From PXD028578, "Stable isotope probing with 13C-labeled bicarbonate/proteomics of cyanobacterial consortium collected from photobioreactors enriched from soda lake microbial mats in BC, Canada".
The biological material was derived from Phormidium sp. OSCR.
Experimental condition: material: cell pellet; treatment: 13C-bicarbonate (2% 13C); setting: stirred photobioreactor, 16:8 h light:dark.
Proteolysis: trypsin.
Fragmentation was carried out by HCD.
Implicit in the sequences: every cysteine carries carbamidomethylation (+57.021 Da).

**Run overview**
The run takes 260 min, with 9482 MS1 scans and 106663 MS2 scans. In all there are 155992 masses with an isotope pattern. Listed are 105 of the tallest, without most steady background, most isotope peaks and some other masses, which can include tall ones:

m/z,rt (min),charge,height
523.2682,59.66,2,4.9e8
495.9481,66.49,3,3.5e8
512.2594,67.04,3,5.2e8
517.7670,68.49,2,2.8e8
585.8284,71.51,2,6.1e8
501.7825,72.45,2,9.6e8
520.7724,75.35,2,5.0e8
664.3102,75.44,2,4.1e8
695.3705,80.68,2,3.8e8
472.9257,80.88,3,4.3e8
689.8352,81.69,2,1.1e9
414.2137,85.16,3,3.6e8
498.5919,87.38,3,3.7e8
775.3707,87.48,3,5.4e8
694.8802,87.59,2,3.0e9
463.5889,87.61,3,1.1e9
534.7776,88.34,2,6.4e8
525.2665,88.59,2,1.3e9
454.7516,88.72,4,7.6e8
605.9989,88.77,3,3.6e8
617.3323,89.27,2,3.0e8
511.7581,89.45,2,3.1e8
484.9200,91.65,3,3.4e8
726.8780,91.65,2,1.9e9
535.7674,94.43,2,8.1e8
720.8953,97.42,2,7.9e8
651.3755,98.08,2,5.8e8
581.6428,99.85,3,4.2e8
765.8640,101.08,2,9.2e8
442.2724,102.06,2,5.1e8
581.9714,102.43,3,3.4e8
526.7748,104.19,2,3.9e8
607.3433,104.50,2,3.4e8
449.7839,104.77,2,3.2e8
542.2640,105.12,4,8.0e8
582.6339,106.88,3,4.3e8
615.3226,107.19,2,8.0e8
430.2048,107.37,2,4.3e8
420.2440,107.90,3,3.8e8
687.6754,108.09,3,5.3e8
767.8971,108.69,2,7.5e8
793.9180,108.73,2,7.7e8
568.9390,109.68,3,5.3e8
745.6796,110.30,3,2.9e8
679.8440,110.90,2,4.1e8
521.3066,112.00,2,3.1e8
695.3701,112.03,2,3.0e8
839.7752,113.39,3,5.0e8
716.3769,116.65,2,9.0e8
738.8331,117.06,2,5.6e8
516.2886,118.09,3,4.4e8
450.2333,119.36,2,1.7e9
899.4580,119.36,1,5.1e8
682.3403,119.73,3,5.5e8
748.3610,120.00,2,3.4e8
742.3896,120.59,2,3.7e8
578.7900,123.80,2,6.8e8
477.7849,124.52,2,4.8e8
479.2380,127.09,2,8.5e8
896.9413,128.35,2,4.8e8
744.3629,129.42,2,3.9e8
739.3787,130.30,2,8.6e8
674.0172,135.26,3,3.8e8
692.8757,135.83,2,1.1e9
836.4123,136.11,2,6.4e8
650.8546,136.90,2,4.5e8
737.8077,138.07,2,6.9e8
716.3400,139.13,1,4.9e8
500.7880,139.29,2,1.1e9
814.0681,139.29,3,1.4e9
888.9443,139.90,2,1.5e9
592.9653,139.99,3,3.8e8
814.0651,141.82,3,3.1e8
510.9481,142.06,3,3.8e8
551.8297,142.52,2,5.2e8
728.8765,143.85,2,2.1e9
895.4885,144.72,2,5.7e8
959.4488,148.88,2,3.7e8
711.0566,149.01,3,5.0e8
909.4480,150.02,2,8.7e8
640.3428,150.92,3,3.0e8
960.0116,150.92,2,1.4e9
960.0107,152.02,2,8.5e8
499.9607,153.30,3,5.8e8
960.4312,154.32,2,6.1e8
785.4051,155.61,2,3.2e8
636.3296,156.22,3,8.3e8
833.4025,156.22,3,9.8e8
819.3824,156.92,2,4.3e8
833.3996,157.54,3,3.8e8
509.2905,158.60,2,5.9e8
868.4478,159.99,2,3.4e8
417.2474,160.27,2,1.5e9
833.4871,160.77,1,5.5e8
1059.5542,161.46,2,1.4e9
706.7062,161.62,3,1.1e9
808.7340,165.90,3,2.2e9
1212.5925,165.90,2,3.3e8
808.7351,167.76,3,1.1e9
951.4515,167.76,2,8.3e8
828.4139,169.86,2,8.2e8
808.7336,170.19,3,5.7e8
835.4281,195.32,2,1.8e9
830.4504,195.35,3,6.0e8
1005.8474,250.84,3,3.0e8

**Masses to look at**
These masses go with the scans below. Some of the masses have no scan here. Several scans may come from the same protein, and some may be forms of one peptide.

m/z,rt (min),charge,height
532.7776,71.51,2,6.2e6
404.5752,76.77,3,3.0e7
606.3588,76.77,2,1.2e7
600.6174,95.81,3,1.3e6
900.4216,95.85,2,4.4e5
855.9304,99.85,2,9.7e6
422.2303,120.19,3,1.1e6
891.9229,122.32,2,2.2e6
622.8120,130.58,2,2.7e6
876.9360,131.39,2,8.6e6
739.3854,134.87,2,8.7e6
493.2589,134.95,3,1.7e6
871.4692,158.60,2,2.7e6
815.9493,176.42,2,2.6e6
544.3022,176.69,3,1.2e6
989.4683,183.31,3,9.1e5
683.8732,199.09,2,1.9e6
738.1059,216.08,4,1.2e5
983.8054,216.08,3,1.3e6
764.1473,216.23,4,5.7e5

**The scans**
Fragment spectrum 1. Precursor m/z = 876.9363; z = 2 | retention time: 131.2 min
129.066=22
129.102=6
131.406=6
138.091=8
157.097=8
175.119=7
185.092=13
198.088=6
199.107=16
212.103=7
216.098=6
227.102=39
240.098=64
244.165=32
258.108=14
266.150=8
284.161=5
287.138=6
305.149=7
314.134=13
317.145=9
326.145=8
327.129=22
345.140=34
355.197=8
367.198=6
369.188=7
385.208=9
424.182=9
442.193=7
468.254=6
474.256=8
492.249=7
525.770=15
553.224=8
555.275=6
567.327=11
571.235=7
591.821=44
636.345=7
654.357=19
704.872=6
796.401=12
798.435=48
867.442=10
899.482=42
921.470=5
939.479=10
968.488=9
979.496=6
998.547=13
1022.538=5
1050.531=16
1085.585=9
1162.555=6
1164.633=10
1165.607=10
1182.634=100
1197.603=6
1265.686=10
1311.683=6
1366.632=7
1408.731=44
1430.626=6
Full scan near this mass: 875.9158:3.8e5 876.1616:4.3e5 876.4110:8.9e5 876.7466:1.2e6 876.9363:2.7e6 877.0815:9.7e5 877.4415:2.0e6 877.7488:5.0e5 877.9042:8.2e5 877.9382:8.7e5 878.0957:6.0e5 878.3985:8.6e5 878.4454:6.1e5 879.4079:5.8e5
Fragment annotation:
| m/z | ion |
|---|---|
| 244.17 | y2 +PK |
| 474.26 | y4 +TE |
| 798.44 | y7 +PNL |
| 899.48 | y8 +T |
| 998.55 | y9 +V |
| 1085.59 | y10 +S |
| 1182.63 | y11 +P |
| 591.82 | y11^2 |
| 1311.68 | y12 +E |
| 1408.73 | y13 +P |
| 704.87 | y13^2 |
| 258.11 | b2 +[Acetyl]-SQ |
| 345.14 | b3 +S |
| 442.19 | b4 +P |
| 571.24 | b5 +E |
| 129.10 | y1-H2O |
| 355.20 | y3-H2O |
| 1164.63 | y11-H2O |
| 1165.61 | y11-NH3 |
| 240.10 | b2-H2O |
| 327.13 | b3-H2O |
| 424.18 | b4-H2O |
| 553.22 | b5-H2O |
| 317.15 | a3 |
| 157.10 | int. SP-CO |
| 185.09 | int. SP |
| 198.09 | int. QS-H2O |
| 199.11 | int. TP |
| 212.10 | int. PN |
| 216.10 | int. QS |
| 227.10 | int. PE |
| 266.15 | int. PSV-H2O |
| 284.16 | int. PSV |
| 314.13 | int. SPE |
| 385.21 | int. PSVT |
| 555.28 | int. PNLTE |
Interpretation: [Acetyl]-SQSPEPSVTPNLTEPK
Estimated confidence: high
Next best: none in contention

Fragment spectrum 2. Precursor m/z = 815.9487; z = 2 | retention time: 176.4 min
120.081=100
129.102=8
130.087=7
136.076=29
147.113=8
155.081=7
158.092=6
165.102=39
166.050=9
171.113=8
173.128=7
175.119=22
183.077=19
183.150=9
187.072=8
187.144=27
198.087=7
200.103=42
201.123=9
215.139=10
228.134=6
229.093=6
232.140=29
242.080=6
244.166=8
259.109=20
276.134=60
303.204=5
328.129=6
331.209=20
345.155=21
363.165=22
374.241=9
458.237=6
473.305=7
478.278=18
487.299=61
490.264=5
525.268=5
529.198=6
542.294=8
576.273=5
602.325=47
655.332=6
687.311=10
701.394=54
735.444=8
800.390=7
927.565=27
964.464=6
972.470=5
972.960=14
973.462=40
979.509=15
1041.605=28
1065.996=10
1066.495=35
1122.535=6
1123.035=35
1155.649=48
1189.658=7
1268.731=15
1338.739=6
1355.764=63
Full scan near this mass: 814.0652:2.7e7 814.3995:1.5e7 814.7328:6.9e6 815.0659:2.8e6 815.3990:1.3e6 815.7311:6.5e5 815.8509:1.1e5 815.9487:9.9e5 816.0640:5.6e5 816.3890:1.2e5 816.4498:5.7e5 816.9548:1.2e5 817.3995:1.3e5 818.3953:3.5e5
Fragment annotation:
| m/z | ion |
|---|---|
| 175.12 | y1 +R |
| 232.14 | y2 +G |
| 331.21 | y3 +V |
| 487.30 | y5 +GV |
| 602.33 | y6 +D |
| 701.39 | y7 +V |
| 927.57 | y9 +LL |
| 1041.61 | y10 +N |
| 1155.65 | y11 +N |
| 1268.73 | y12 +L |
| 1355.76 | y13 +S |
| 276.13 | b2 +FQ |
| 363.17 | b3 +S |
| 158.09 | y1-NH3 |
| 1338.74 | y13-NH3 |
| 259.11 | b2-NH3 |
| 345.16 | b3-H2O |
| 458.24 | b4-H2O |
| 687.31 | b6-NH3 |
| 800.39 | b7-NH3 |
| 173.13 | int. SL-CO |
| 201.12 | int. SL |
| 228.13 | int. LN |
| 229.09 | int. NN |
| 120.08 | F immonium |
Interpretation: FQSLNNLLVDGVVGR
Estimated confidence: high
Next best: none in contention

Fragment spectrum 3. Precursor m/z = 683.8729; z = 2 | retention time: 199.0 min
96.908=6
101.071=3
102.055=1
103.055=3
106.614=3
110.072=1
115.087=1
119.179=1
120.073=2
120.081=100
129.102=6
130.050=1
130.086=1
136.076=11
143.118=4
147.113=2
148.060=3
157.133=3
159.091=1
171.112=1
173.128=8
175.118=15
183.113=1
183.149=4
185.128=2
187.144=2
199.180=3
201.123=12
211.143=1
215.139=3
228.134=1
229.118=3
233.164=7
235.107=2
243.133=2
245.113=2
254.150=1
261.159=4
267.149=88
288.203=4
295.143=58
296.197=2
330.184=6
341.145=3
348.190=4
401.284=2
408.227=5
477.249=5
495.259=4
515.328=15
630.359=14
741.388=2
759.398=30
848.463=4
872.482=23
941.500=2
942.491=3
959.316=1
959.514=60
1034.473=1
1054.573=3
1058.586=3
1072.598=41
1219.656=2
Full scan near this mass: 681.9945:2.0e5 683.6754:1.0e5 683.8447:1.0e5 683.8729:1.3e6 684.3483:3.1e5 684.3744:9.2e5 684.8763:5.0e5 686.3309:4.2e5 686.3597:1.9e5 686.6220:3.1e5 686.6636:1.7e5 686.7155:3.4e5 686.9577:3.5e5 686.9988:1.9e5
Fragment annotation:
| m/z | ion |
|---|---|
| 175.12 | y1 +R |
| 288.20 | y2 +L |
| 401.28 | y3 +L |
| 515.33 | y4 +N |
| 630.36 | y5 +D |
| 759.40 | y6 +E |
| 872.48 | y7 +L |
| 959.51 | y8 +S |
| 1072.60 | y9 +L |
| 1219.66 | y10 +F |
| 295.14 | b2 +FF |
| 408.23 | b3 +L |
| 495.26 | b4 +S |
| 741.39 | y6-H2O |
| 941.50 | y8-H2O |
| 942.49 | y8-NH3 |
| 477.25 | b4-H2O |
| 267.15 | a2 |
| 173.13 | int. LS-CO |
| 183.11 | int. LS-H2O |
| 201.12 | int. LS |
| 215.14 | int. LE-CO |
| 228.13 | int. NL |
| 233.16 | int. FL-CO |
| 243.13 | int. LE |
| 261.16 | int. FL |
| 348.19 | int. FLS |
| 102.06 | E immonium |
| 120.08 | F immonium |
Interpretation: FFLSLEDNLLR
Estimated confidence: high
Next best: none in contention
From: Protein translocase subunit SecA (secA, K9VCW9, Phormidium nigroviride)

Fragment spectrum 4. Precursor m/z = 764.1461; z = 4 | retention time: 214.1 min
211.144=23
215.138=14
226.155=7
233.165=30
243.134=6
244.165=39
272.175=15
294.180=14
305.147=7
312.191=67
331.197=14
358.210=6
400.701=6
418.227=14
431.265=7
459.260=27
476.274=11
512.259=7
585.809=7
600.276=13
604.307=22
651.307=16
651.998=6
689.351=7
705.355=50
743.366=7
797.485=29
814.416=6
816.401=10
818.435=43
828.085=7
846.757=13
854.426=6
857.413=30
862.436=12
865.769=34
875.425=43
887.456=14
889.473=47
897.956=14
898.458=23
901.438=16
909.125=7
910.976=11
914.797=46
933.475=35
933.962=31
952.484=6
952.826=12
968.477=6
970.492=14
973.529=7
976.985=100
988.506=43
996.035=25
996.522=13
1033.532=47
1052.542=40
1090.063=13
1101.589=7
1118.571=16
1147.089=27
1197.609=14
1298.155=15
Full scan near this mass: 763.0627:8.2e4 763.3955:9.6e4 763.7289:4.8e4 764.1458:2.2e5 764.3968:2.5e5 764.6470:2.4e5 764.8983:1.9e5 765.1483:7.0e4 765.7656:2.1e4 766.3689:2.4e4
Fragment annotation:
| m/z | ion |
|---|---|
| 244.17 | y2 +PK |
| 331.20 | y3 +S |
| 418.23 | y4 +S |
| 604.31 | y5 +W |
| 705.36 | y6 +T |
| 818.44 | y7 +I |
| 889.47 | y8 +A |
| 1052.54 | y9 +Y |
| 862.44 | y14^2 |
| 897.96 | y15^2 +A |
| 933.48 | y16^2 +A |
| 976.99 | y17^2 +S |
| 1033.53 | y18^2 +L |
| 689.35 | y18^3 |
| 1090.06 | y19^2 +L |
| 1147.09 | y21^2 +GG |
| 1197.61 | y22^2 +T |
| 846.76 | y24^3 +GS |
| 1298.16 | y25^2 +G |
| 865.77 | y25^3 |
| 914.80 | y26^3 +F |
| 952.48 | y27^3 +I |
| 312.19 | b3 +TPI |
| 459.26 | b4 +F |
| 875.43 | b10 |
| 988.51 | b11 +L |
| 1101.59 | b12 +L |
| 1118.57 | b22^2 |
| 226.16 | y2-H2O |
| 968.48 | y17-NH3^2 |
| 294.18 | b3-H2O |
| 743.37 | b8-H2O |
| 857.41 | b10-H2O |
| 970.49 | b11-H2O |
| 431.27 | a4 |
| 211.14 | int. PI |
| 215.14 | int. IT |
| 358.21 | int. PIF |
| 898.46 | y15^2 isotope |
| 952.83 | y27^3 isotope |
Interpretation: TPIFGGSTGGLLSAAEREEKYAITWSSPK
Estimated confidence: high
Next best: none in contention

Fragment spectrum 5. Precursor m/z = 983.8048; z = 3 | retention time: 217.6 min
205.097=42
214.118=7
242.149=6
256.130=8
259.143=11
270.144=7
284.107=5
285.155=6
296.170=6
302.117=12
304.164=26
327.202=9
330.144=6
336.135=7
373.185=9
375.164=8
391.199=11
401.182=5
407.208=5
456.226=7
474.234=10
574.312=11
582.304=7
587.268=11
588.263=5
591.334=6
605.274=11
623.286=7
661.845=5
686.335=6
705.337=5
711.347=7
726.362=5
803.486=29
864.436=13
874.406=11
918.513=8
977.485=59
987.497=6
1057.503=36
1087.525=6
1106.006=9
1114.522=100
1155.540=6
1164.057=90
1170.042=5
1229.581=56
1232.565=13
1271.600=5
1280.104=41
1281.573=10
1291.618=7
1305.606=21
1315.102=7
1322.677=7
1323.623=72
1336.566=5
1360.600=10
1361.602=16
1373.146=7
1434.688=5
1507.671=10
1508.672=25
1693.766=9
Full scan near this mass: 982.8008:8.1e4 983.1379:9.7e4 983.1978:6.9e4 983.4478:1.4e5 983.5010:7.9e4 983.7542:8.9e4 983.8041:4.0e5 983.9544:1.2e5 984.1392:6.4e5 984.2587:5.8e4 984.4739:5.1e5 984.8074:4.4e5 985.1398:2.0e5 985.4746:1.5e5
Fragment annotation:
| m/z | ion |
|---|---|
| 591.33 | y4 |
| 296.17 | y4^2 |
| 803.49 | y6 +IV |
| 918.51 | y7 +D |
| 1322.68 | y11 |
| 661.85 | y11^2 |
| 726.36 | y12^2 +E |
| 864.44 | y14^2 +YI |
| 977.49 | y16^2 +PE |
| 1057.50 | y17^2 +C |
| 1114.52 | y18^2 +N |
| 1164.06 | y19^2 +V |
| 1229.58 | y20^2 +M |
| 1280.10 | y21^2 +T |
| 1323.62 | y22^2 +S |
| 1373.15 | y23^2 +V |
| 205.10 | b2 +GF |
| 304.16 | b3 +V |
| 391.20 | b4 +S |
| 623.29 | b6 +TM |
| 574.31 | y4-NH3 |
| 1434.69 | y12-NH3 |
| 1106.01 | y18-NH3^2 |
| 1155.54 | y19-NH3^2 |
| 1271.60 | y21-NH3^2 |
| 1315.10 | y22-NH3^2 |
| 373.19 | b4-H2O |
| 474.23 | b5-H2O |
| 605.27 | b6-H2O |
| 214.12 | int. VN |
Interpretation: GFVSTMVNCPEYIEAFGEDIVPYRR
Estimated confidence: high
Next best: none in contention

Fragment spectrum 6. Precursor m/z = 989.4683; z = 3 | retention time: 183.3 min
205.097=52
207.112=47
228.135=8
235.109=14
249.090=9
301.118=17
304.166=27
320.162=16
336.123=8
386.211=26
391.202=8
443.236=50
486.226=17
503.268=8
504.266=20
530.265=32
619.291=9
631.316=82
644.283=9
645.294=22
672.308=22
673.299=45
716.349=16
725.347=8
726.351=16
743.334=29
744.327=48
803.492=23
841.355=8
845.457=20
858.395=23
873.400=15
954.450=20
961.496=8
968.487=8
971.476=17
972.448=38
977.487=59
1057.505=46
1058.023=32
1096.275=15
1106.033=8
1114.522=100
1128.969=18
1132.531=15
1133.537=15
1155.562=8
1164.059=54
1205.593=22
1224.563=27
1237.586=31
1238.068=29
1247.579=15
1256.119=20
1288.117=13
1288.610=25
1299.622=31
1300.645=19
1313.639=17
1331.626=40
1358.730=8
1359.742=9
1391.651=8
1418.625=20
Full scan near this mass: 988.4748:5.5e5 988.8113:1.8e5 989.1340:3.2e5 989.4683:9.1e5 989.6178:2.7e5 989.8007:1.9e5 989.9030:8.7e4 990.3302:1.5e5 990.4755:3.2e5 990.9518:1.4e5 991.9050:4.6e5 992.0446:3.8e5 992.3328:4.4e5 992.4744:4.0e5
Fragment annotation:
| m/z | ion |
|---|---|
| 803.49 | y6 |
| 977.49 | y16^2 |
| 1057.51 | y17^2 +C |
| 1114.52 | y18^2 +N |
| 1164.06 | y19^2 +V |
| 1237.59 | y20^2 +M[Oxidation] |
| 1288.12 | y21^2 +T |
| 1331.63 | y22^2 +S |
| 205.10 | b2 +GF |
| 304.17 | b3 +V |
| 391.20 | b4 +S |
| 968.49 | y16-H2O^2 |
| 1106.03 | y18-NH3^2 |
| 1155.56 | y19-NH3^2 |
| 1299.62 | y22-CH4SO^2 |
| 336.12 | int. STM[Oxidation] |
| 1288.61 | y21^2 isotope |
Interpretation: GFVSTM[Oxidation]VNCPEYIEAFGEDIVPYRR picked at isotope +1
Estimated confidence: fairly high
Next best: none in contention

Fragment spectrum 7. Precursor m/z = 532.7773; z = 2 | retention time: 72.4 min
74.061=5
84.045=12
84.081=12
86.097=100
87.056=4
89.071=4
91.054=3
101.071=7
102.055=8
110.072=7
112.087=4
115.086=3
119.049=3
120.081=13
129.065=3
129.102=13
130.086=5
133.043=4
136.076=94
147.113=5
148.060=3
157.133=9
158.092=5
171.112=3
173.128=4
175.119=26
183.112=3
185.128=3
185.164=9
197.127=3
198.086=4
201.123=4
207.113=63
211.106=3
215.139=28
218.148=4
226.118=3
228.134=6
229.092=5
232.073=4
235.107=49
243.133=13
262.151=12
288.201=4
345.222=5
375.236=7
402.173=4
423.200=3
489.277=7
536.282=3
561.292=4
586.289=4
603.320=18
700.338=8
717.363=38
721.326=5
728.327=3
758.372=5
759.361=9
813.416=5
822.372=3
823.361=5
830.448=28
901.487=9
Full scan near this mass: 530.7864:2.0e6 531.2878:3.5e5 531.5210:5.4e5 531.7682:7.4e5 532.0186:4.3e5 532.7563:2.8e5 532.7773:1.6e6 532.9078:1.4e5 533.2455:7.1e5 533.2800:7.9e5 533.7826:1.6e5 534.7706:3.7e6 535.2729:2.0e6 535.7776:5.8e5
Fragment annotation:
| m/z | ion |
|---|---|
| 175.12 | y1 +R |
| 262.15 | y2 +S |
| 375.24 | y3 +L |
| 489.28 | y4 +N |
| 603.32 | y5 +N |
| 717.36 | y6 +N |
| 830.45 | y7 +L |
| 901.49 | y8 +A |
| 235.11 | b2 +YA |
| 158.09 | y1-NH3 |
| 586.29 | y5-NH3 |
| 700.34 | y6-NH3 |
| 813.42 | y7-NH3 |
| 207.11 | a2 |
| 157.13 | int. AL-CO |
| 173.13 | int. LS-CO |
| 183.11 | int. LS-H2O |
| 185.13 | int. AL |
| 201.12 | int. LS |
| 228.13 | int. LN |
| 229.09 | int. NN |
| 86.10 | L/I immonium |
| 87.06 | N immonium |
| 112.09 | R-NH3 immonium |
| 136.08 | Y immonium |
Interpretation: YALNNNLSR
Estimated confidence: high
Next best: none in contention

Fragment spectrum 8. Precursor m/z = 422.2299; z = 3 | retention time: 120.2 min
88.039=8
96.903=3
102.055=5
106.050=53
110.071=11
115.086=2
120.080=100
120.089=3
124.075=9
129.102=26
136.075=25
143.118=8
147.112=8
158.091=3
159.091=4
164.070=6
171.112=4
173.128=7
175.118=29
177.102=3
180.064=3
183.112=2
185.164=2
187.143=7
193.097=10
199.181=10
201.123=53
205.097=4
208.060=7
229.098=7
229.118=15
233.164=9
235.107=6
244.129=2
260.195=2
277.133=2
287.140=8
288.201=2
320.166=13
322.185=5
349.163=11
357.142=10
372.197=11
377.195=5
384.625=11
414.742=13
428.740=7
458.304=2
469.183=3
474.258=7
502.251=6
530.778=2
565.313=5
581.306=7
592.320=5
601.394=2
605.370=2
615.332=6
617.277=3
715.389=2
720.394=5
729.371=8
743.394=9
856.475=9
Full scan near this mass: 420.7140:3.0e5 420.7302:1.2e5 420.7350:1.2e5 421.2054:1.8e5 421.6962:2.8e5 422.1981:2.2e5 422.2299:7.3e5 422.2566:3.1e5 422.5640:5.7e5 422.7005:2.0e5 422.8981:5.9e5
Fragment annotation:
| m/z | ion |
|---|---|
| 106.05 | y1 +S |
| 502.25 | b4 |
| 615.33 | b5 +L |
| 743.39 | b7 +AG |
| 372.20 | b7^2 |
| 856.48 | b8 +L |
| 428.74 | b8^2 |
| 530.78 | b10^2 +FG |
| 88.04 | y1-H2O |
| 244.13 | y3-H2O |
| 474.26 | a4 |
| 322.19 | int. HLA |
| 110.07 | H immonium |
| 120.08 | F immonium |
Interpretation: LNHHLAGLFGVS
Estimated confidence: high
Next best: none in contention

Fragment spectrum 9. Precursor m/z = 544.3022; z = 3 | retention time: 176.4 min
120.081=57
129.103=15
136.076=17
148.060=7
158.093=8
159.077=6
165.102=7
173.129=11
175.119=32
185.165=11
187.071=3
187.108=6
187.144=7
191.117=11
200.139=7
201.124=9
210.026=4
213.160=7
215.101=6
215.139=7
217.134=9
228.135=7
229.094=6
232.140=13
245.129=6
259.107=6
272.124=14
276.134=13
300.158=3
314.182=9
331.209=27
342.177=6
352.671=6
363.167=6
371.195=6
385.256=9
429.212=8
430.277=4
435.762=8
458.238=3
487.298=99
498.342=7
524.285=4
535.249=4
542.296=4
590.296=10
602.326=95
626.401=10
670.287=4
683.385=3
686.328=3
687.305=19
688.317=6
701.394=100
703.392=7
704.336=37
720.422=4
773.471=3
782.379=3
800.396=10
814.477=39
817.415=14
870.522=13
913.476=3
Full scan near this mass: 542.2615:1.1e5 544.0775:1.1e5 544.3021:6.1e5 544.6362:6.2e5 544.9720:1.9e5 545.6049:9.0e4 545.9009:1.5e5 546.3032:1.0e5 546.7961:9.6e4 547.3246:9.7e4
The same neutral mass as scan 2, in a different charge state and at about the same time. The peaks in common include that scan's b2, b3, y1, y2, y3, y5, y6 and y7.
Fragment annotation:
| m/z | ion |
|---|---|
| 175.12 | y1 +R |
| 232.14 | y2 +G |
| 331.21 | y3 +V |
| 430.28 | y4 +V |
| 487.30 | y5 +G |
| 602.33 | y6 +D |
| 701.39 | y7 +V |
| 814.48 | y8 +L |
| 276.13 | b2 +FQ |
| 363.17 | b3 +S |
| 590.30 | b5 +LN |
| 704.34 | b6 +N |
| 817.42 | b7 +L |
| 158.09 | y1-NH3 |
| 314.18 | y3-NH3 |
| 683.39 | y7-H2O |
| 259.11 | b2-NH3 |
| 458.24 | b4-H2O |
| 686.33 | b6-H2O |
| 687.31 | b6-NH3 |
| 800.40 | b7-NH3 |
| 913.48 | b8-NH3 |
| 173.13 | int. SL-CO |
| 185.17 | int. LV-CO |
| 187.11 | int. VD-CO |
| 200.14 | int. LN-CO |
| 201.12 | int. SL |
| 213.16 | int. LV |
| 215.10 | int. VD |
| 228.14 | int. LN |
| 229.09 | int. NN |
| 272.12 | int. VDG |
| 342.18 | int. LNN |
| 371.20 | int. VDGV |
| 429.21 | int. SLNN |
| 120.08 | F immonium |
Interpretation: FQSLNNLLVDGVVGR
Estimated confidence: high
Next best: none in contention

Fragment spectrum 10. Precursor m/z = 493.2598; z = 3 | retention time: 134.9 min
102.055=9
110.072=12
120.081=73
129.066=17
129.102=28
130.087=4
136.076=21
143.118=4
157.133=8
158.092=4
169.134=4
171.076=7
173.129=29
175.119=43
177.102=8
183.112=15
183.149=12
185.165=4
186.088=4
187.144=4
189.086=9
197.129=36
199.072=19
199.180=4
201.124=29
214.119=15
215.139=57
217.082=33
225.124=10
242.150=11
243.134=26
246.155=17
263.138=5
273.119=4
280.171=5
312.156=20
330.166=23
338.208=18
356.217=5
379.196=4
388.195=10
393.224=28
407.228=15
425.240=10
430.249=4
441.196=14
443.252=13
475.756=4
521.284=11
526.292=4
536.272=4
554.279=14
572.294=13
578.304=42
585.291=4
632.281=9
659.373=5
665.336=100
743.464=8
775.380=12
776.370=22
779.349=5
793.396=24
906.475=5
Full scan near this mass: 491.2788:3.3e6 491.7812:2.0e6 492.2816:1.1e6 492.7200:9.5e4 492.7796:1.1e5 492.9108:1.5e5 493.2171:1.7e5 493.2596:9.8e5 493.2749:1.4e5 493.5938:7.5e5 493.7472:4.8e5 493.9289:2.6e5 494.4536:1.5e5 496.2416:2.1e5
Fragment annotation:
| m/z | ion |
|---|---|
| 175.12 | y1 +R |
| 246.16 | y2 +A |
| 393.22 | y3 +F |
| 521.28 | y4 +Q |
| 578.30 | y5 +G |
| 665.34 | y6 +S |
| 793.40 | y7 +Q |
| 906.48 | y8 +I |
| 243.13 | b2 +EI |
| 356.22 | b3 +L |
| 443.25 | b4 +S |
| 572.29 | b5 +E |
| 158.09 | y1-NH3 |
| 775.38 | y7-H2O |
| 776.37 | y7-NH3 |
| 388.20 | y7-H2O^2 |
| 225.12 | b2-H2O |
| 338.21 | b3-H2O |
| 425.24 | b4-H2O |
| 554.28 | b5-H2O |
| 102.06 | a1 |
| 215.14 | a2 |
| 173.13 | int. LS-CO |
| 183.11 | int. LS-H2O |
| 186.09 | int. GQ |
| 189.09 | int. SE-CO |
| 199.07 | int. SE-H2O |
| 201.12 | int. LS |
| 217.08 | int. SE |
| 242.15 | int. IQ |
| 273.12 | int. QSG |
| 312.16 | int. LSE-H2O |
| 330.17 | int. LSE |
| 120.08 | F immonium |
Interpretation: EILSEIQSGQFAR
Estimated confidence: high
Next best: none in contention

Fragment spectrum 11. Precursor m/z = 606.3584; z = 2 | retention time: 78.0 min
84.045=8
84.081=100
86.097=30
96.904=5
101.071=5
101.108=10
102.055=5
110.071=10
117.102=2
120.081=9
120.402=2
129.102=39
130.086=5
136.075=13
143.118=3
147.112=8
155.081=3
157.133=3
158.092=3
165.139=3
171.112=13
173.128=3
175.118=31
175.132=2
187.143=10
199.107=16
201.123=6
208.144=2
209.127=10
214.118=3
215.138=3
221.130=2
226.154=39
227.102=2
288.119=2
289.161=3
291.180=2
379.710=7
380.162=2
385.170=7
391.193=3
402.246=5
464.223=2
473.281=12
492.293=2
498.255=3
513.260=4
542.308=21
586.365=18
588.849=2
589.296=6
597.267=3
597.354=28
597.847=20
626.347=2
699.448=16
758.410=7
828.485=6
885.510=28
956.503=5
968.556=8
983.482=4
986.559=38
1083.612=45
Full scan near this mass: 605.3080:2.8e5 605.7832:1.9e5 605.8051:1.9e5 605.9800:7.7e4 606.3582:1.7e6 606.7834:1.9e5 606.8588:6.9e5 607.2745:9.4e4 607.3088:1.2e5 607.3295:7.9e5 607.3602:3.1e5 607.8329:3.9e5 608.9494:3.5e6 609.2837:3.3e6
Fragment annotation:
| m/z | ion |
|---|---|
| 175.12 | y1 +R |
| 473.28 | y4 +NLA |
| 586.37 | y5 +L |
| 699.45 | y6 +L |
| 828.49 | y7 +E |
| 513.26 | b5 |
| 626.35 | b6 +L |
| 158.09 | y1-NH3 |
| 597.35 | precursor-H2O^2 |
| 597.85 | precursor-NH3^2 |
| 84.05 | E-H2O immonium |
| 84.08 | K-NH3 immonium |
| 86.10 | L/I immonium |
| 101.11 | K immonium |
| 102.06 | E immonium |
Interpretation: ASPKELLNLAR
Estimated confidence: high
Next best: none in contention

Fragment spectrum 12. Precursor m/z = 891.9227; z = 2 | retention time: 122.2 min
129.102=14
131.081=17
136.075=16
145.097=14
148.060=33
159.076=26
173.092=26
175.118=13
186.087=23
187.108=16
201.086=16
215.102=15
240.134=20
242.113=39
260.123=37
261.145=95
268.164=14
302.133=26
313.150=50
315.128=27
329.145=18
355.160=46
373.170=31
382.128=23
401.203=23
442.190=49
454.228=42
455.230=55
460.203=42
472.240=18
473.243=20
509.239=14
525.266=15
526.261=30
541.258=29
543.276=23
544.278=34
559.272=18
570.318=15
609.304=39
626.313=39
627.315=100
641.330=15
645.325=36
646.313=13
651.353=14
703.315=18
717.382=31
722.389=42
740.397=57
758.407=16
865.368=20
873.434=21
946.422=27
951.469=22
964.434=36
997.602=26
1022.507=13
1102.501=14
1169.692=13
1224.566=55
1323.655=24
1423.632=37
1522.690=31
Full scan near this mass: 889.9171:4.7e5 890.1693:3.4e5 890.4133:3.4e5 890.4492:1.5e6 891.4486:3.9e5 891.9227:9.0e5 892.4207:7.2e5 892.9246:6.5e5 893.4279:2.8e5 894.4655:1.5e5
Fragment annotation:
| m/z | ion |
|---|---|
| 148.06 | y1 +E |
| 261.15 | y2 +L |
| 717.38 | y6 |
| 951.47 | y8 +SF |
| 1022.51 | y9 +A |
| 1224.57 | y11 +SD |
| 1323.66 | y12 +V |
| 159.08 | b2 +SA |
| 260.12 | b3 +T |
| 460.20 | b5 +AE |
| 559.27 | b6 +V |
| 646.31 | b7 +S |
| 1423.63 | b14 |
| 1522.69 | b15 +V |
| 242.11 | b3-H2O |
| 313.15 | b4-H2O |
| 442.19 | b5-H2O |
| 541.26 | b6-H2O |
| 703.32 | b14-H2O^2 |
| 131.08 | a2 |
| 302.13 | int. TAE |
| 329.15 | int. NDV |
| 373.17 | int. ATAE |
| 401.20 | int. TAEV |
Interpretation: SATAEVSDASFKNDVLE
Estimated confidence: high
Next best: none in contention

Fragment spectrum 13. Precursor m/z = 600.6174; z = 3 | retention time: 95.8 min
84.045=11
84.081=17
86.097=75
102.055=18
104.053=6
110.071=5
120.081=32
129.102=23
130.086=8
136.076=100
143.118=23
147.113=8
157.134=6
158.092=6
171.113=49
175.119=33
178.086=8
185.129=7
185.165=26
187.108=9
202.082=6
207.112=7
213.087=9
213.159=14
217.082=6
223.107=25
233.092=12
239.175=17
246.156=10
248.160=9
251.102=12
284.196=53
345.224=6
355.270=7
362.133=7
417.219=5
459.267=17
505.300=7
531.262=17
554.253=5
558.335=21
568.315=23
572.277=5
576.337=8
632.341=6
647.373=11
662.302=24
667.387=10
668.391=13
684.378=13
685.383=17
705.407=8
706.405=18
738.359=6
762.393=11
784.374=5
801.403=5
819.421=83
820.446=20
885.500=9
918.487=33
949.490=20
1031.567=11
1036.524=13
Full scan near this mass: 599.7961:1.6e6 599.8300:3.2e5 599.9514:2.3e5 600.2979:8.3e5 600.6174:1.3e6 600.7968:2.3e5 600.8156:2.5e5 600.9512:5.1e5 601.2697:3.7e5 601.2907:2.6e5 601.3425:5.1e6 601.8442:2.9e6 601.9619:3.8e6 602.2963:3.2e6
Fragment annotation:
| m/z | ion |
|---|---|
| 175.12 | y1 +R |
| 417.22 | y3 +NQ |
| 531.26 | y4 +N |
| 662.30 | y5 +M |
| 632.34 | b5 |
| 158.09 | y1-NH3 |
| 120.08 | b2-H2O^2 |
| 84.05 | E-H2O immonium |
| 84.08 | K-NH3 immonium |
| 102.06 | E immonium |
| 104.05 | M immonium |
| 136.08 | Y immonium |
Interpretation: KQVFEYDEVMNNQR
Estimated confidence: fairly high
Next best: none in contention
From: Protein translocase subunit SecA (secA, K9VCW9, Phormidium nigroviride)
Probable co-eluting peptide: VALVGDAAGTVTK, charge 2, m/z 601.34; its peaks: y1 147.11, b2 171.11, y2 248.16, b3 284.20, y5 505.30, y6 576.34, y7 647.37, y8 762.39, y9 819.42, y10 918.49, y11 1031.57

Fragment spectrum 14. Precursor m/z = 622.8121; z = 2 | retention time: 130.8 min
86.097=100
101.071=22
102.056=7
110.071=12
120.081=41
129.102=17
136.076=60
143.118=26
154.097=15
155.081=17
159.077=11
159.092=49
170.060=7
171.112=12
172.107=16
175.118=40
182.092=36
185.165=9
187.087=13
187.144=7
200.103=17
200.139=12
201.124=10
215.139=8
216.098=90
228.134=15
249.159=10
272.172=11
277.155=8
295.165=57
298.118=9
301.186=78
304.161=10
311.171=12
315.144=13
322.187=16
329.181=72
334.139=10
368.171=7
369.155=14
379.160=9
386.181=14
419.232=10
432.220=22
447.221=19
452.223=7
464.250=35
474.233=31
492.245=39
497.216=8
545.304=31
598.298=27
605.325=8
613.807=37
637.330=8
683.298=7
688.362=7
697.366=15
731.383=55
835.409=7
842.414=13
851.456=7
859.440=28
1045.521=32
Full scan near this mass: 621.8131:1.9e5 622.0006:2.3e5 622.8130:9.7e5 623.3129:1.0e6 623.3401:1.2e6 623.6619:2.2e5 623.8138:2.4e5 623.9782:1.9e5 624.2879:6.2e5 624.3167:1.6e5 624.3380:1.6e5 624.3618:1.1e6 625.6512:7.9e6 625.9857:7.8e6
Fragment annotation:
| m/z | ion |
|---|---|
| 175.12 | y1 +R |
| 304.16 | y2 +E |
| 432.22 | y3 +Q |
| 545.30 | y4 +L |
| 731.38 | y5 +W |
| 859.44 | y6 +Q |
| 1045.52 | y7 +W |
| 200.10 | b2 +QA |
| 386.18 | b3 +W |
| 842.41 | y6-NH3 |
| 182.09 | b2-H2O |
| 368.17 | b3-H2O |
| 369.16 | b3-NH3 |
| 497.22 | b4-NH3 |
| 683.30 | b5-NH3 |
| 101.07 | a1 |
| 172.11 | a2 |
| 613.81 | precursor-H2O^2 |
| 86.10 | L/I immonium |
| 102.06 | E immonium |
| 159.09 | W immonium |
Interpretation: QAWQWLQER
Estimated confidence: high
Next best: none in contention

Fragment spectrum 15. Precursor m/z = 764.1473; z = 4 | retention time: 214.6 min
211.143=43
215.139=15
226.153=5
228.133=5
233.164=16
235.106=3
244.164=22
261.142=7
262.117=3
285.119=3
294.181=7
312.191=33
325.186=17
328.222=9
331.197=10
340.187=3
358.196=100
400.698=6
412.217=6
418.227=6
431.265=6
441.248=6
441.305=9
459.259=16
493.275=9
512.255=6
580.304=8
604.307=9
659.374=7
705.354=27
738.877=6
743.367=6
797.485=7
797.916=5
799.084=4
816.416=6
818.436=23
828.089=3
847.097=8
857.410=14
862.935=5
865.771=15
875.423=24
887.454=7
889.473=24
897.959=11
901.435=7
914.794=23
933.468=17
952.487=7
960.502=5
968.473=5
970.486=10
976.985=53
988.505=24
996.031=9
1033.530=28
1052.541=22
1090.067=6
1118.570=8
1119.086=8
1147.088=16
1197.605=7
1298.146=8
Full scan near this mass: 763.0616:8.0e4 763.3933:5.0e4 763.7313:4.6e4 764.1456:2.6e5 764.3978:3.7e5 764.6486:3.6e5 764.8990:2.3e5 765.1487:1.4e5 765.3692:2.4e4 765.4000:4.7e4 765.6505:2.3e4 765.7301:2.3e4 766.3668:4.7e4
The same precursor as scan 4. Shared peaks include that scan's y18^2, y19^2, y21^2, y22^2, y25^2, y25^3, y26^3 and y27^3.
Fragment annotation:
| m/z | ion |
|---|---|
| 244.16 | y2 +PK |
| 331.20 | y3 +S |
| 418.23 | y4 +S |
| 604.31 | y5 +W |
| 705.35 | y6 +T |
| 818.44 | y7 +I |
| 889.47 | y8 +A |
| 1052.54 | y9 +Y |
| 797.92 | y13^2 |
| 897.96 | y15^2 +AE |
| 933.47 | y16^2 +A |
| 976.99 | y17^2 +S |
| 1033.53 | y18^2 +L |
| 1090.07 | y19^2 +L |
| 1147.09 | y21^2 +GG |
| 1197.61 | y22^2 +T |
| 1298.15 | y25^2 +GGS |
| 865.77 | y25^3 |
| 914.79 | y26^3 +F |
| 952.49 | y27^3 +I |
| 738.88 | y28^4 +P |
| 312.19 | b3 +TPI |
| 459.26 | b4 +F |
| 875.42 | b10 |
| 988.51 | b11 +L |
| 1118.57 | b22^2 |
| 226.15 | y2-H2O |
| 968.47 | y17-NH3^2 |
| 294.18 | b3-H2O |
| 441.25 | b4-H2O |
| 743.37 | b8-H2O |
| 857.41 | b10-H2O |
| 970.49 | b11-H2O |
| 431.27 | a4 |
| 211.14 | int. PI |
| 215.14 | int. IT |
| 228.13 | int. GGL |
| 235.11 | int. YA |
| 262.12 | int. FGG |
Interpretation: TPIFGGSTGGLLSAAEREEKYAITWSSPK
Estimated confidence: high
Next best: none in contention

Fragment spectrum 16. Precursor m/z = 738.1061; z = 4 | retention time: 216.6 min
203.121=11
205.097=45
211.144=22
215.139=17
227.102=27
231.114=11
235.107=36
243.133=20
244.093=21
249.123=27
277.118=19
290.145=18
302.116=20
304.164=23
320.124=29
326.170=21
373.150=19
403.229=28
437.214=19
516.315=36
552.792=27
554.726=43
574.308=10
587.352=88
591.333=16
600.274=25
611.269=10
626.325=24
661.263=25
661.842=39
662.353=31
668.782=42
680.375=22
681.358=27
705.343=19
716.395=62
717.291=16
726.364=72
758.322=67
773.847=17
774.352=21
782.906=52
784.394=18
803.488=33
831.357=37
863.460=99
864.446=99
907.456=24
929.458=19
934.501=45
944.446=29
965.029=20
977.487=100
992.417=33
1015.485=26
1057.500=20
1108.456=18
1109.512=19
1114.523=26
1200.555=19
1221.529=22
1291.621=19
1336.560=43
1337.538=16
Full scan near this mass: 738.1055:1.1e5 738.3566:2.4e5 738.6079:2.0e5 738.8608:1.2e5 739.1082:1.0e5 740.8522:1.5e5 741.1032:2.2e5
The same neutral mass as scan 5, in a different charge state. The peaks in common include that scan's y4, y6, y11^2, y12^2, y14^2, y16^2, y17^2 and y18^2.
Fragment annotation:
| m/z | ion |
|---|---|
| 591.33 | y4 |
| 803.49 | y6 +IV |
| 552.79 | y9^2 +GED |
| 626.33 | y10^2 +F |
| 661.84 | y11^2 +A |
| 726.36 | y12^2 +E |
| 782.91 | y13^2 +I |
| 864.45 | y14^2 +Y |
| 977.49 | y16^2 +PE |
| 1057.50 | y17^2 +C |
| 705.34 | y17^3 |
| 1114.52 | y18^2 +N |
| 205.10 | b2 +GF |
| 304.16 | b3 +V |
| 574.31 | y4-NH3 |
| 302.12 | int. STM-H2O |
| 320.12 | int. STM |
Interpretation: GFVSTMVNCPEYIEAFGEDIVPYRR
Estimated confidence: high
Next best: none in contention

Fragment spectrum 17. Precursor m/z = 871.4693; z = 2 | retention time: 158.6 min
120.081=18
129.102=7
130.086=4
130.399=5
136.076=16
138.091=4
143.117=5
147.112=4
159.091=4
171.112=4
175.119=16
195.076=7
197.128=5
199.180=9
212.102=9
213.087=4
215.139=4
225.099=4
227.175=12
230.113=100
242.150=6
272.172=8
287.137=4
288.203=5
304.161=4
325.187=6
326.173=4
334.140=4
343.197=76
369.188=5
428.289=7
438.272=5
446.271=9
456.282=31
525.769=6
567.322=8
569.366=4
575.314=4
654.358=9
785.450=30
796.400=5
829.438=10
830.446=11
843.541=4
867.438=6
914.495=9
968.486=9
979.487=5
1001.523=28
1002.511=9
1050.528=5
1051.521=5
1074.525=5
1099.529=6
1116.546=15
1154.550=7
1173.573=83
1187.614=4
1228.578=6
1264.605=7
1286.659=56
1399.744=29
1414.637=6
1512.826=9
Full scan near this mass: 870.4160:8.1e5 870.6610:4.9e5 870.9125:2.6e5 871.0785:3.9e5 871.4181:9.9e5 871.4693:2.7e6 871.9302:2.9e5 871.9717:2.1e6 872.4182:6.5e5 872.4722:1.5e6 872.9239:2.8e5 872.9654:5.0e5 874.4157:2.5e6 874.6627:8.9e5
Fragment annotation:
| m/z | ion |
|---|---|
| 175.12 | y1 +R |
| 288.20 | y2 +L |
| 446.27 | y4 +SA |
| 575.31 | y5 +E |
| 785.45 | y7 +PI |
| 914.50 | y8 +E |
| 1001.52 | y9 +S |
| 1116.55 | y10 +D |
| 1173.57 | y11 +G |
| 1286.66 | y12 +L |
| 1399.74 | y13 +I |
| 1512.83 | y14 +I |
| 230.11 | b2 +TQ |
| 343.20 | b3 +I |
| 456.28 | b4 +I |
| 569.37 | b5 +L |
| 1099.53 | y10-NH3 |
| 212.10 | b2-H2O |
| 213.09 | b2-NH3 |
| 325.19 | b3-H2O |
| 326.17 | b3-NH3 |
| 438.27 | b4-H2O |
| 428.29 | a4 |
| 143.12 | int. LG-CO |
| 171.11 | int. LG |
| 199.18 | int. II-CO |
| 227.18 | int. II |
| 242.15 | int. QI |
Interpretation: TQIILGDSEPIESALR
Estimated confidence: high
Next best: none in contention

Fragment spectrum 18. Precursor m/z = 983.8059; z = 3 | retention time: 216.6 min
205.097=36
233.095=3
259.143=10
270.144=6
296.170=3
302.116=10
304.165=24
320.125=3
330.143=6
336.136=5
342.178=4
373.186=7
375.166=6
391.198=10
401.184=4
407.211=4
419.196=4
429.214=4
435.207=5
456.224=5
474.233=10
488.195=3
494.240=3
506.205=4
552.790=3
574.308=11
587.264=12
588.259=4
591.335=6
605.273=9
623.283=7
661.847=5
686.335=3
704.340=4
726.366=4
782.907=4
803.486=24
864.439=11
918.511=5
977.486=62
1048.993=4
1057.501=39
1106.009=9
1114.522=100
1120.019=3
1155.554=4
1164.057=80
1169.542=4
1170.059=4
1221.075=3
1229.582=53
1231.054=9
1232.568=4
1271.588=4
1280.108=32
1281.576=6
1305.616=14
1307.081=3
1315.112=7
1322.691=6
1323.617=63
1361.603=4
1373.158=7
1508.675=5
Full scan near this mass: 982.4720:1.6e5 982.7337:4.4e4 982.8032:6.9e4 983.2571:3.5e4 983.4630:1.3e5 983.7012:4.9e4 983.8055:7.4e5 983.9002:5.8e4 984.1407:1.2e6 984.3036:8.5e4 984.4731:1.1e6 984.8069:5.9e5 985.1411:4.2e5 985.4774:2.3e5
Same neutral mass as scan 16, at another charge and at about the same time. Recurring here: that scan's y9^2, y11^2, y12^2, y13^2, y14^2, y16^2, y17^2 and y18^2.
Fragment annotation:
| m/z | ion |
|---|---|
| 591.34 | y4 |
| 296.17 | y4^2 |
| 803.49 | y6 +IV |
| 918.51 | y7 +D |
| 552.79 | y9^2 +GE |
| 1322.69 | y11 +AF |
| 661.85 | y11^2 |
| 726.37 | y12^2 +E |
| 782.91 | y13^2 +I |
| 864.44 | y14^2 +Y |
| 977.49 | y16^2 +PE |
| 1057.50 | y17^2 +C |
| 1114.52 | y18^2 +N |
| 1164.06 | y19^2 +V |
| 1229.58 | y20^2 +M |
| 1280.11 | y21^2 +T |
| 1323.62 | y22^2 +S |
| 1373.16 | y23^2 +V |
| 205.10 | b2 +GF |
| 304.17 | b3 +V |
| 391.20 | b4 +S |
| 623.28 | b6 +TM |
| 574.31 | y4-NH3 |
| 1048.99 | y17-NH3^2 |
| 1106.01 | y18-NH3^2 |
| 1155.55 | y19-NH3^2 |
| 1221.08 | y20-NH3^2 |
| 1271.59 | y21-NH3^2 |
| 1315.11 | y22-NH3^2 |
| 373.19 | b4-H2O |
| 474.23 | b5-H2O |
| 605.27 | b6-H2O |
| 704.34 | b7-H2O |
| 233.10 | int. TM |
| 302.12 | int. STM-H2O |
| 320.13 | int. STM |
| 419.20 | int. VSTM |
Interpretation: GFVSTMVNCPEYIEAFGEDIVPYRR
Estimated confidence: high
Next best: none in contention

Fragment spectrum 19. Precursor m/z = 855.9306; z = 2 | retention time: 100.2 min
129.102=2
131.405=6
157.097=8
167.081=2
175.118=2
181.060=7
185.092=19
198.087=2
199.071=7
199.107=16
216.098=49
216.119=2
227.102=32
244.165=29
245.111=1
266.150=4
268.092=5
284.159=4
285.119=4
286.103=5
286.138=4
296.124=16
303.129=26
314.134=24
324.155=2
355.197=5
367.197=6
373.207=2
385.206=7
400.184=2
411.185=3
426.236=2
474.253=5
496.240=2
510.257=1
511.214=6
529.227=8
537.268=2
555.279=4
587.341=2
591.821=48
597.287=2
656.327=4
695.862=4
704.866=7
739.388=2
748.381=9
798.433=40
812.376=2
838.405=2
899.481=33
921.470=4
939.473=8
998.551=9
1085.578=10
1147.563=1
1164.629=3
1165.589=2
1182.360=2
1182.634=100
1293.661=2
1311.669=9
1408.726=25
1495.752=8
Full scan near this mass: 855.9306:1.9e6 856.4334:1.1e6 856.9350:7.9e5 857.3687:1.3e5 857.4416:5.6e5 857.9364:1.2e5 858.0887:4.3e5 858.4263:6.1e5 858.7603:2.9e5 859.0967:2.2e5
Against scan 1, the neutral mass is about 42.01 Da lighter. The peaks in common include scan 1's y8, y9, y10, y11, y11^2, y12, y13 and y13^2. Moved by the same mass: that scan's b2 to 216.10, b3 to 303.13, b4 to 400.18, b5 to 529.23.
Fragment annotation:
| m/z | ion |
|---|---|
| 244.17 | y2 +PK |
| 373.21 | y3 +E |
| 474.25 | y4 +T |
| 587.34 | y5 +L |
| 798.43 | y7 +PN |
| 899.48 | y8 +T |
| 998.55 | y9 +V |
| 1085.58 | y10 +S |
| 1182.63 | y11 +P |
| 591.82 | y11^2 |
| 1311.67 | y12 +E |
| 1408.73 | y13 +P |
| 704.87 | y13^2 |
| 1495.75 | y14 +S |
| 748.38 | y14^2 |
| 216.10 | b2 +SQ |
| 303.13 | b3 +S |
| 400.18 | b4 +P |
| 529.23 | b5 +E |
| 812.38 | b8 +PSV |
| 129.10 | y1-H2O |
| 355.20 | y3-H2O |
| 1164.63 | y11-H2O |
| 1293.66 | y12-H2O |
| 695.86 | y13-H2O^2 |
| 739.39 | y14-H2O^2 |
| 198.09 | b2-H2O |
| 199.07 | b2-NH3 |
| 285.12 | b3-H2O |
| 286.10 | b3-NH3 |
| 511.21 | b5-H2O |
| 157.10 | int. SP-CO |
| 167.08 | int. SP-H2O |
| 185.09 | int. SP |
| 199.11 | int. TP |
| 227.10 | int. PE |
| 266.15 | int. PSV-H2O |
| 284.16 | int. PSV |
| 296.12 | int. SPE-H2O |
| 314.13 | int. SPE |
| 324.16 | int. PEP |
| 385.21 | int. PSVT |
| 411.19 | int. SPEP |
| 426.24 | int. TPNL |
| 510.26 | int. PEPSV |
| 555.28 | int. PNLTE |
Interpretation: SQSPEPSVTPNLTEPK
Estimated confidence: high
Next best: none in contention

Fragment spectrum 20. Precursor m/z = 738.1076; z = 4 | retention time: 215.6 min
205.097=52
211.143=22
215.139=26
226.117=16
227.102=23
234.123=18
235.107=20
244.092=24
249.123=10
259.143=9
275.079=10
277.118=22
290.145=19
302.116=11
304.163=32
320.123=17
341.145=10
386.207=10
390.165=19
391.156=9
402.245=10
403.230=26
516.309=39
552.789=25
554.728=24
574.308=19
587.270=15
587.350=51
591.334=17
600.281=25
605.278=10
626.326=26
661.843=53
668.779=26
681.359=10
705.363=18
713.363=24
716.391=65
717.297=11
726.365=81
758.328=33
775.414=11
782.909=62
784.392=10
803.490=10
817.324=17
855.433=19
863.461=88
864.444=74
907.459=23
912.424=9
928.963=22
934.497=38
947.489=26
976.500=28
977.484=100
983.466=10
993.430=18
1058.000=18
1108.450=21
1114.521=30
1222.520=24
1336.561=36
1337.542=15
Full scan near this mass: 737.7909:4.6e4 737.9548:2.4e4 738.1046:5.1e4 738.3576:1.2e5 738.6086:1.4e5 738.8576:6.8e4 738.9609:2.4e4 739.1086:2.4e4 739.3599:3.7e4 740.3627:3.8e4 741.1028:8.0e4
The same neutral mass as scan 18, at another charge. The peaks in common include scan 18's y6, y9^2, y11^2, y12^2, y13^2, y14^2, y16^2 and y18^2.
Fragment annotation:
| m/z | ion |
|---|---|
| 591.33 | y4 |
| 803.49 | y6 +IV |
| 402.25 | y6^2 |
| 552.79 | y9^2 +GED |
| 626.33 | y10^2 +F |
| 661.84 | y11^2 +A |
| 726.37 | y12^2 +E |
| 782.91 | y13^2 +I |
| 864.44 | y14^2 +Y |
| 928.96 | y15^2 +E |
| 977.48 | y16^2 +P |
| 1114.52 | y18^2 +NC |
| 205.10 | b2 +GF |
| 304.16 | b3 +V |
| 1222.52 | b11 |
| 574.31 | y4-NH3 |
| 855.43 | y14-H2O^2 |
| 605.28 | b6-H2O |
| 302.12 | int. STM-H2O |
| 320.12 | int. STM |
| 390.17 | int. PEY |
Interpretation: GFVSTMVNCPEYIEAFGEDIVPYRR
Estimated confidence: fairly high
Next best: none in contention

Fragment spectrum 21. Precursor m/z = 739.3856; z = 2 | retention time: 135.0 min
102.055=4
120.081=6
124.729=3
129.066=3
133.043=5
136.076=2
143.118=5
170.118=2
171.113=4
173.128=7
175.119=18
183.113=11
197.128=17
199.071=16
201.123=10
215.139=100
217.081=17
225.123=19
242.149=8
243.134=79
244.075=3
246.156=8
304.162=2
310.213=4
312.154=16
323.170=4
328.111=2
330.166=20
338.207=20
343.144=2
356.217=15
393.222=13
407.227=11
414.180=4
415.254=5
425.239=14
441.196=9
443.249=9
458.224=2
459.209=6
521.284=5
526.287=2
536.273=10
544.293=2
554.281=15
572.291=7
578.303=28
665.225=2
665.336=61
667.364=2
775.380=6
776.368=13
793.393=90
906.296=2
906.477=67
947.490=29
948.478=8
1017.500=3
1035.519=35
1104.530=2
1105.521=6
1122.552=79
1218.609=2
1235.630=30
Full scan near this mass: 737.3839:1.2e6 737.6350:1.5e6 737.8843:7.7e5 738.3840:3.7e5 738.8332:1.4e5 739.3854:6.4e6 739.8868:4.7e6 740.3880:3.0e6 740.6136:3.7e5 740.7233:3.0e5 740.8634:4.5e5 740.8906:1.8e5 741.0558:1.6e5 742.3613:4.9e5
Same neutral mass as scan 10, at another charge and at about the same time. Shared peaks include that scan's y1, y2, y3, y4, y5, y6, y7 and y8.
Fragment annotation:
| m/z | ion |
|---|---|
| 175.12 | y1 +R |
| 246.16 | y2 +A |
| 393.22 | y3 +F |
| 521.28 | y4 +Q |
| 578.30 | y5 +G |
| 665.34 | y6 +S |
| 793.39 | y7 +Q |
| 906.48 | y8 +I |
| 1035.52 | y9 +E |
| 1122.55 | y10 +S |
| 1235.63 | y11 +L |
| 243.13 | b2 +EI |
| 356.22 | b3 +L |
| 443.25 | b4 +S |
| 572.29 | b5 +E |
| 775.38 | y7-H2O |
| 776.37 | y7-NH3 |
| 1017.50 | y9-H2O |
| 1105.52 | y10-NH3 |
| 1218.61 | y11-NH3 |
| 225.12 | b2-H2O |
| 338.21 | b3-H2O |
| 425.24 | b4-H2O |
| 554.28 | b5-H2O |
| 667.36 | b6-H2O |
| 102.06 | a1 |
| 215.14 | a2 |
| 415.25 | a4 |
| 544.29 | a5 |
| 173.13 | int. LS-CO |
| 183.11 | int. LS-H2O |
| 199.07 | int. SE-H2O |
| 201.12 | int. LS |
| 217.08 | int. SE |
| 242.15 | int. IQ |
| 312.15 | int. LSE-H2O |
| 330.17 | int. LSE |
| 458.22 | int. SEIQ |
| 120.08 | F immonium |
Interpretation: EILSEIQSGQFAR
Estimated confidence: high
Next best: none in contention

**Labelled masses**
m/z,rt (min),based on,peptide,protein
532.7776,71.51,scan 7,YALNNNLSR,-
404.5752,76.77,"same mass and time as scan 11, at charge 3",ASPKELLNLAR,-
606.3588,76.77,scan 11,ASPKELLNLAR,-
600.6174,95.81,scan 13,KQVFEYDEVMNNQR,secA
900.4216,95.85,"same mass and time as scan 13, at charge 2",KQVFEYDEVMNNQR,secA
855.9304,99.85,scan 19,SQSPEPSVTPNLTEPK,-
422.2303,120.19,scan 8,LNHHLAGLFGVS,-
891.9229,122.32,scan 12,SATAEVSDASFKNDVLE,-
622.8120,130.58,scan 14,QAWQWLQER,-
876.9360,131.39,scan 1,[Acetyl]-SQSPEPSVTPNLTEPK,-
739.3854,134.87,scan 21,EILSEIQSGQFAR,-
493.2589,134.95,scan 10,EILSEIQSGQFAR,-
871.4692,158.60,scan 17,TQIILGDSEPIESALR,-
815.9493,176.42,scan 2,FQSLNNLLVDGVVGR,-
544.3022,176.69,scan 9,FQSLNNLLVDGVVGR,-
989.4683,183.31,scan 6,GFVSTM[Oxidation]VNCPEYIEAFGEDIVPYRR picked at isotope +1,-
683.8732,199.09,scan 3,FFLSLEDNLLR,secA
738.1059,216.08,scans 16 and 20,GFVSTMVNCPEYIEAFGEDIVPYRR,-
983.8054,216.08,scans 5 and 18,GFVSTMVNCPEYIEAFGEDIVPYRR,-
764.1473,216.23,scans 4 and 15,TPIFGGSTGGLLSAAEREEKYAITWSSPK,-

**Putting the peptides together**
- Scans 3 and 13: 2 peptides of Protein translocase subunit SecA (secA, K9VCW9, Phormidium nigroviride). These scans cover residues 681-691 and 738-751 of its 938 residues.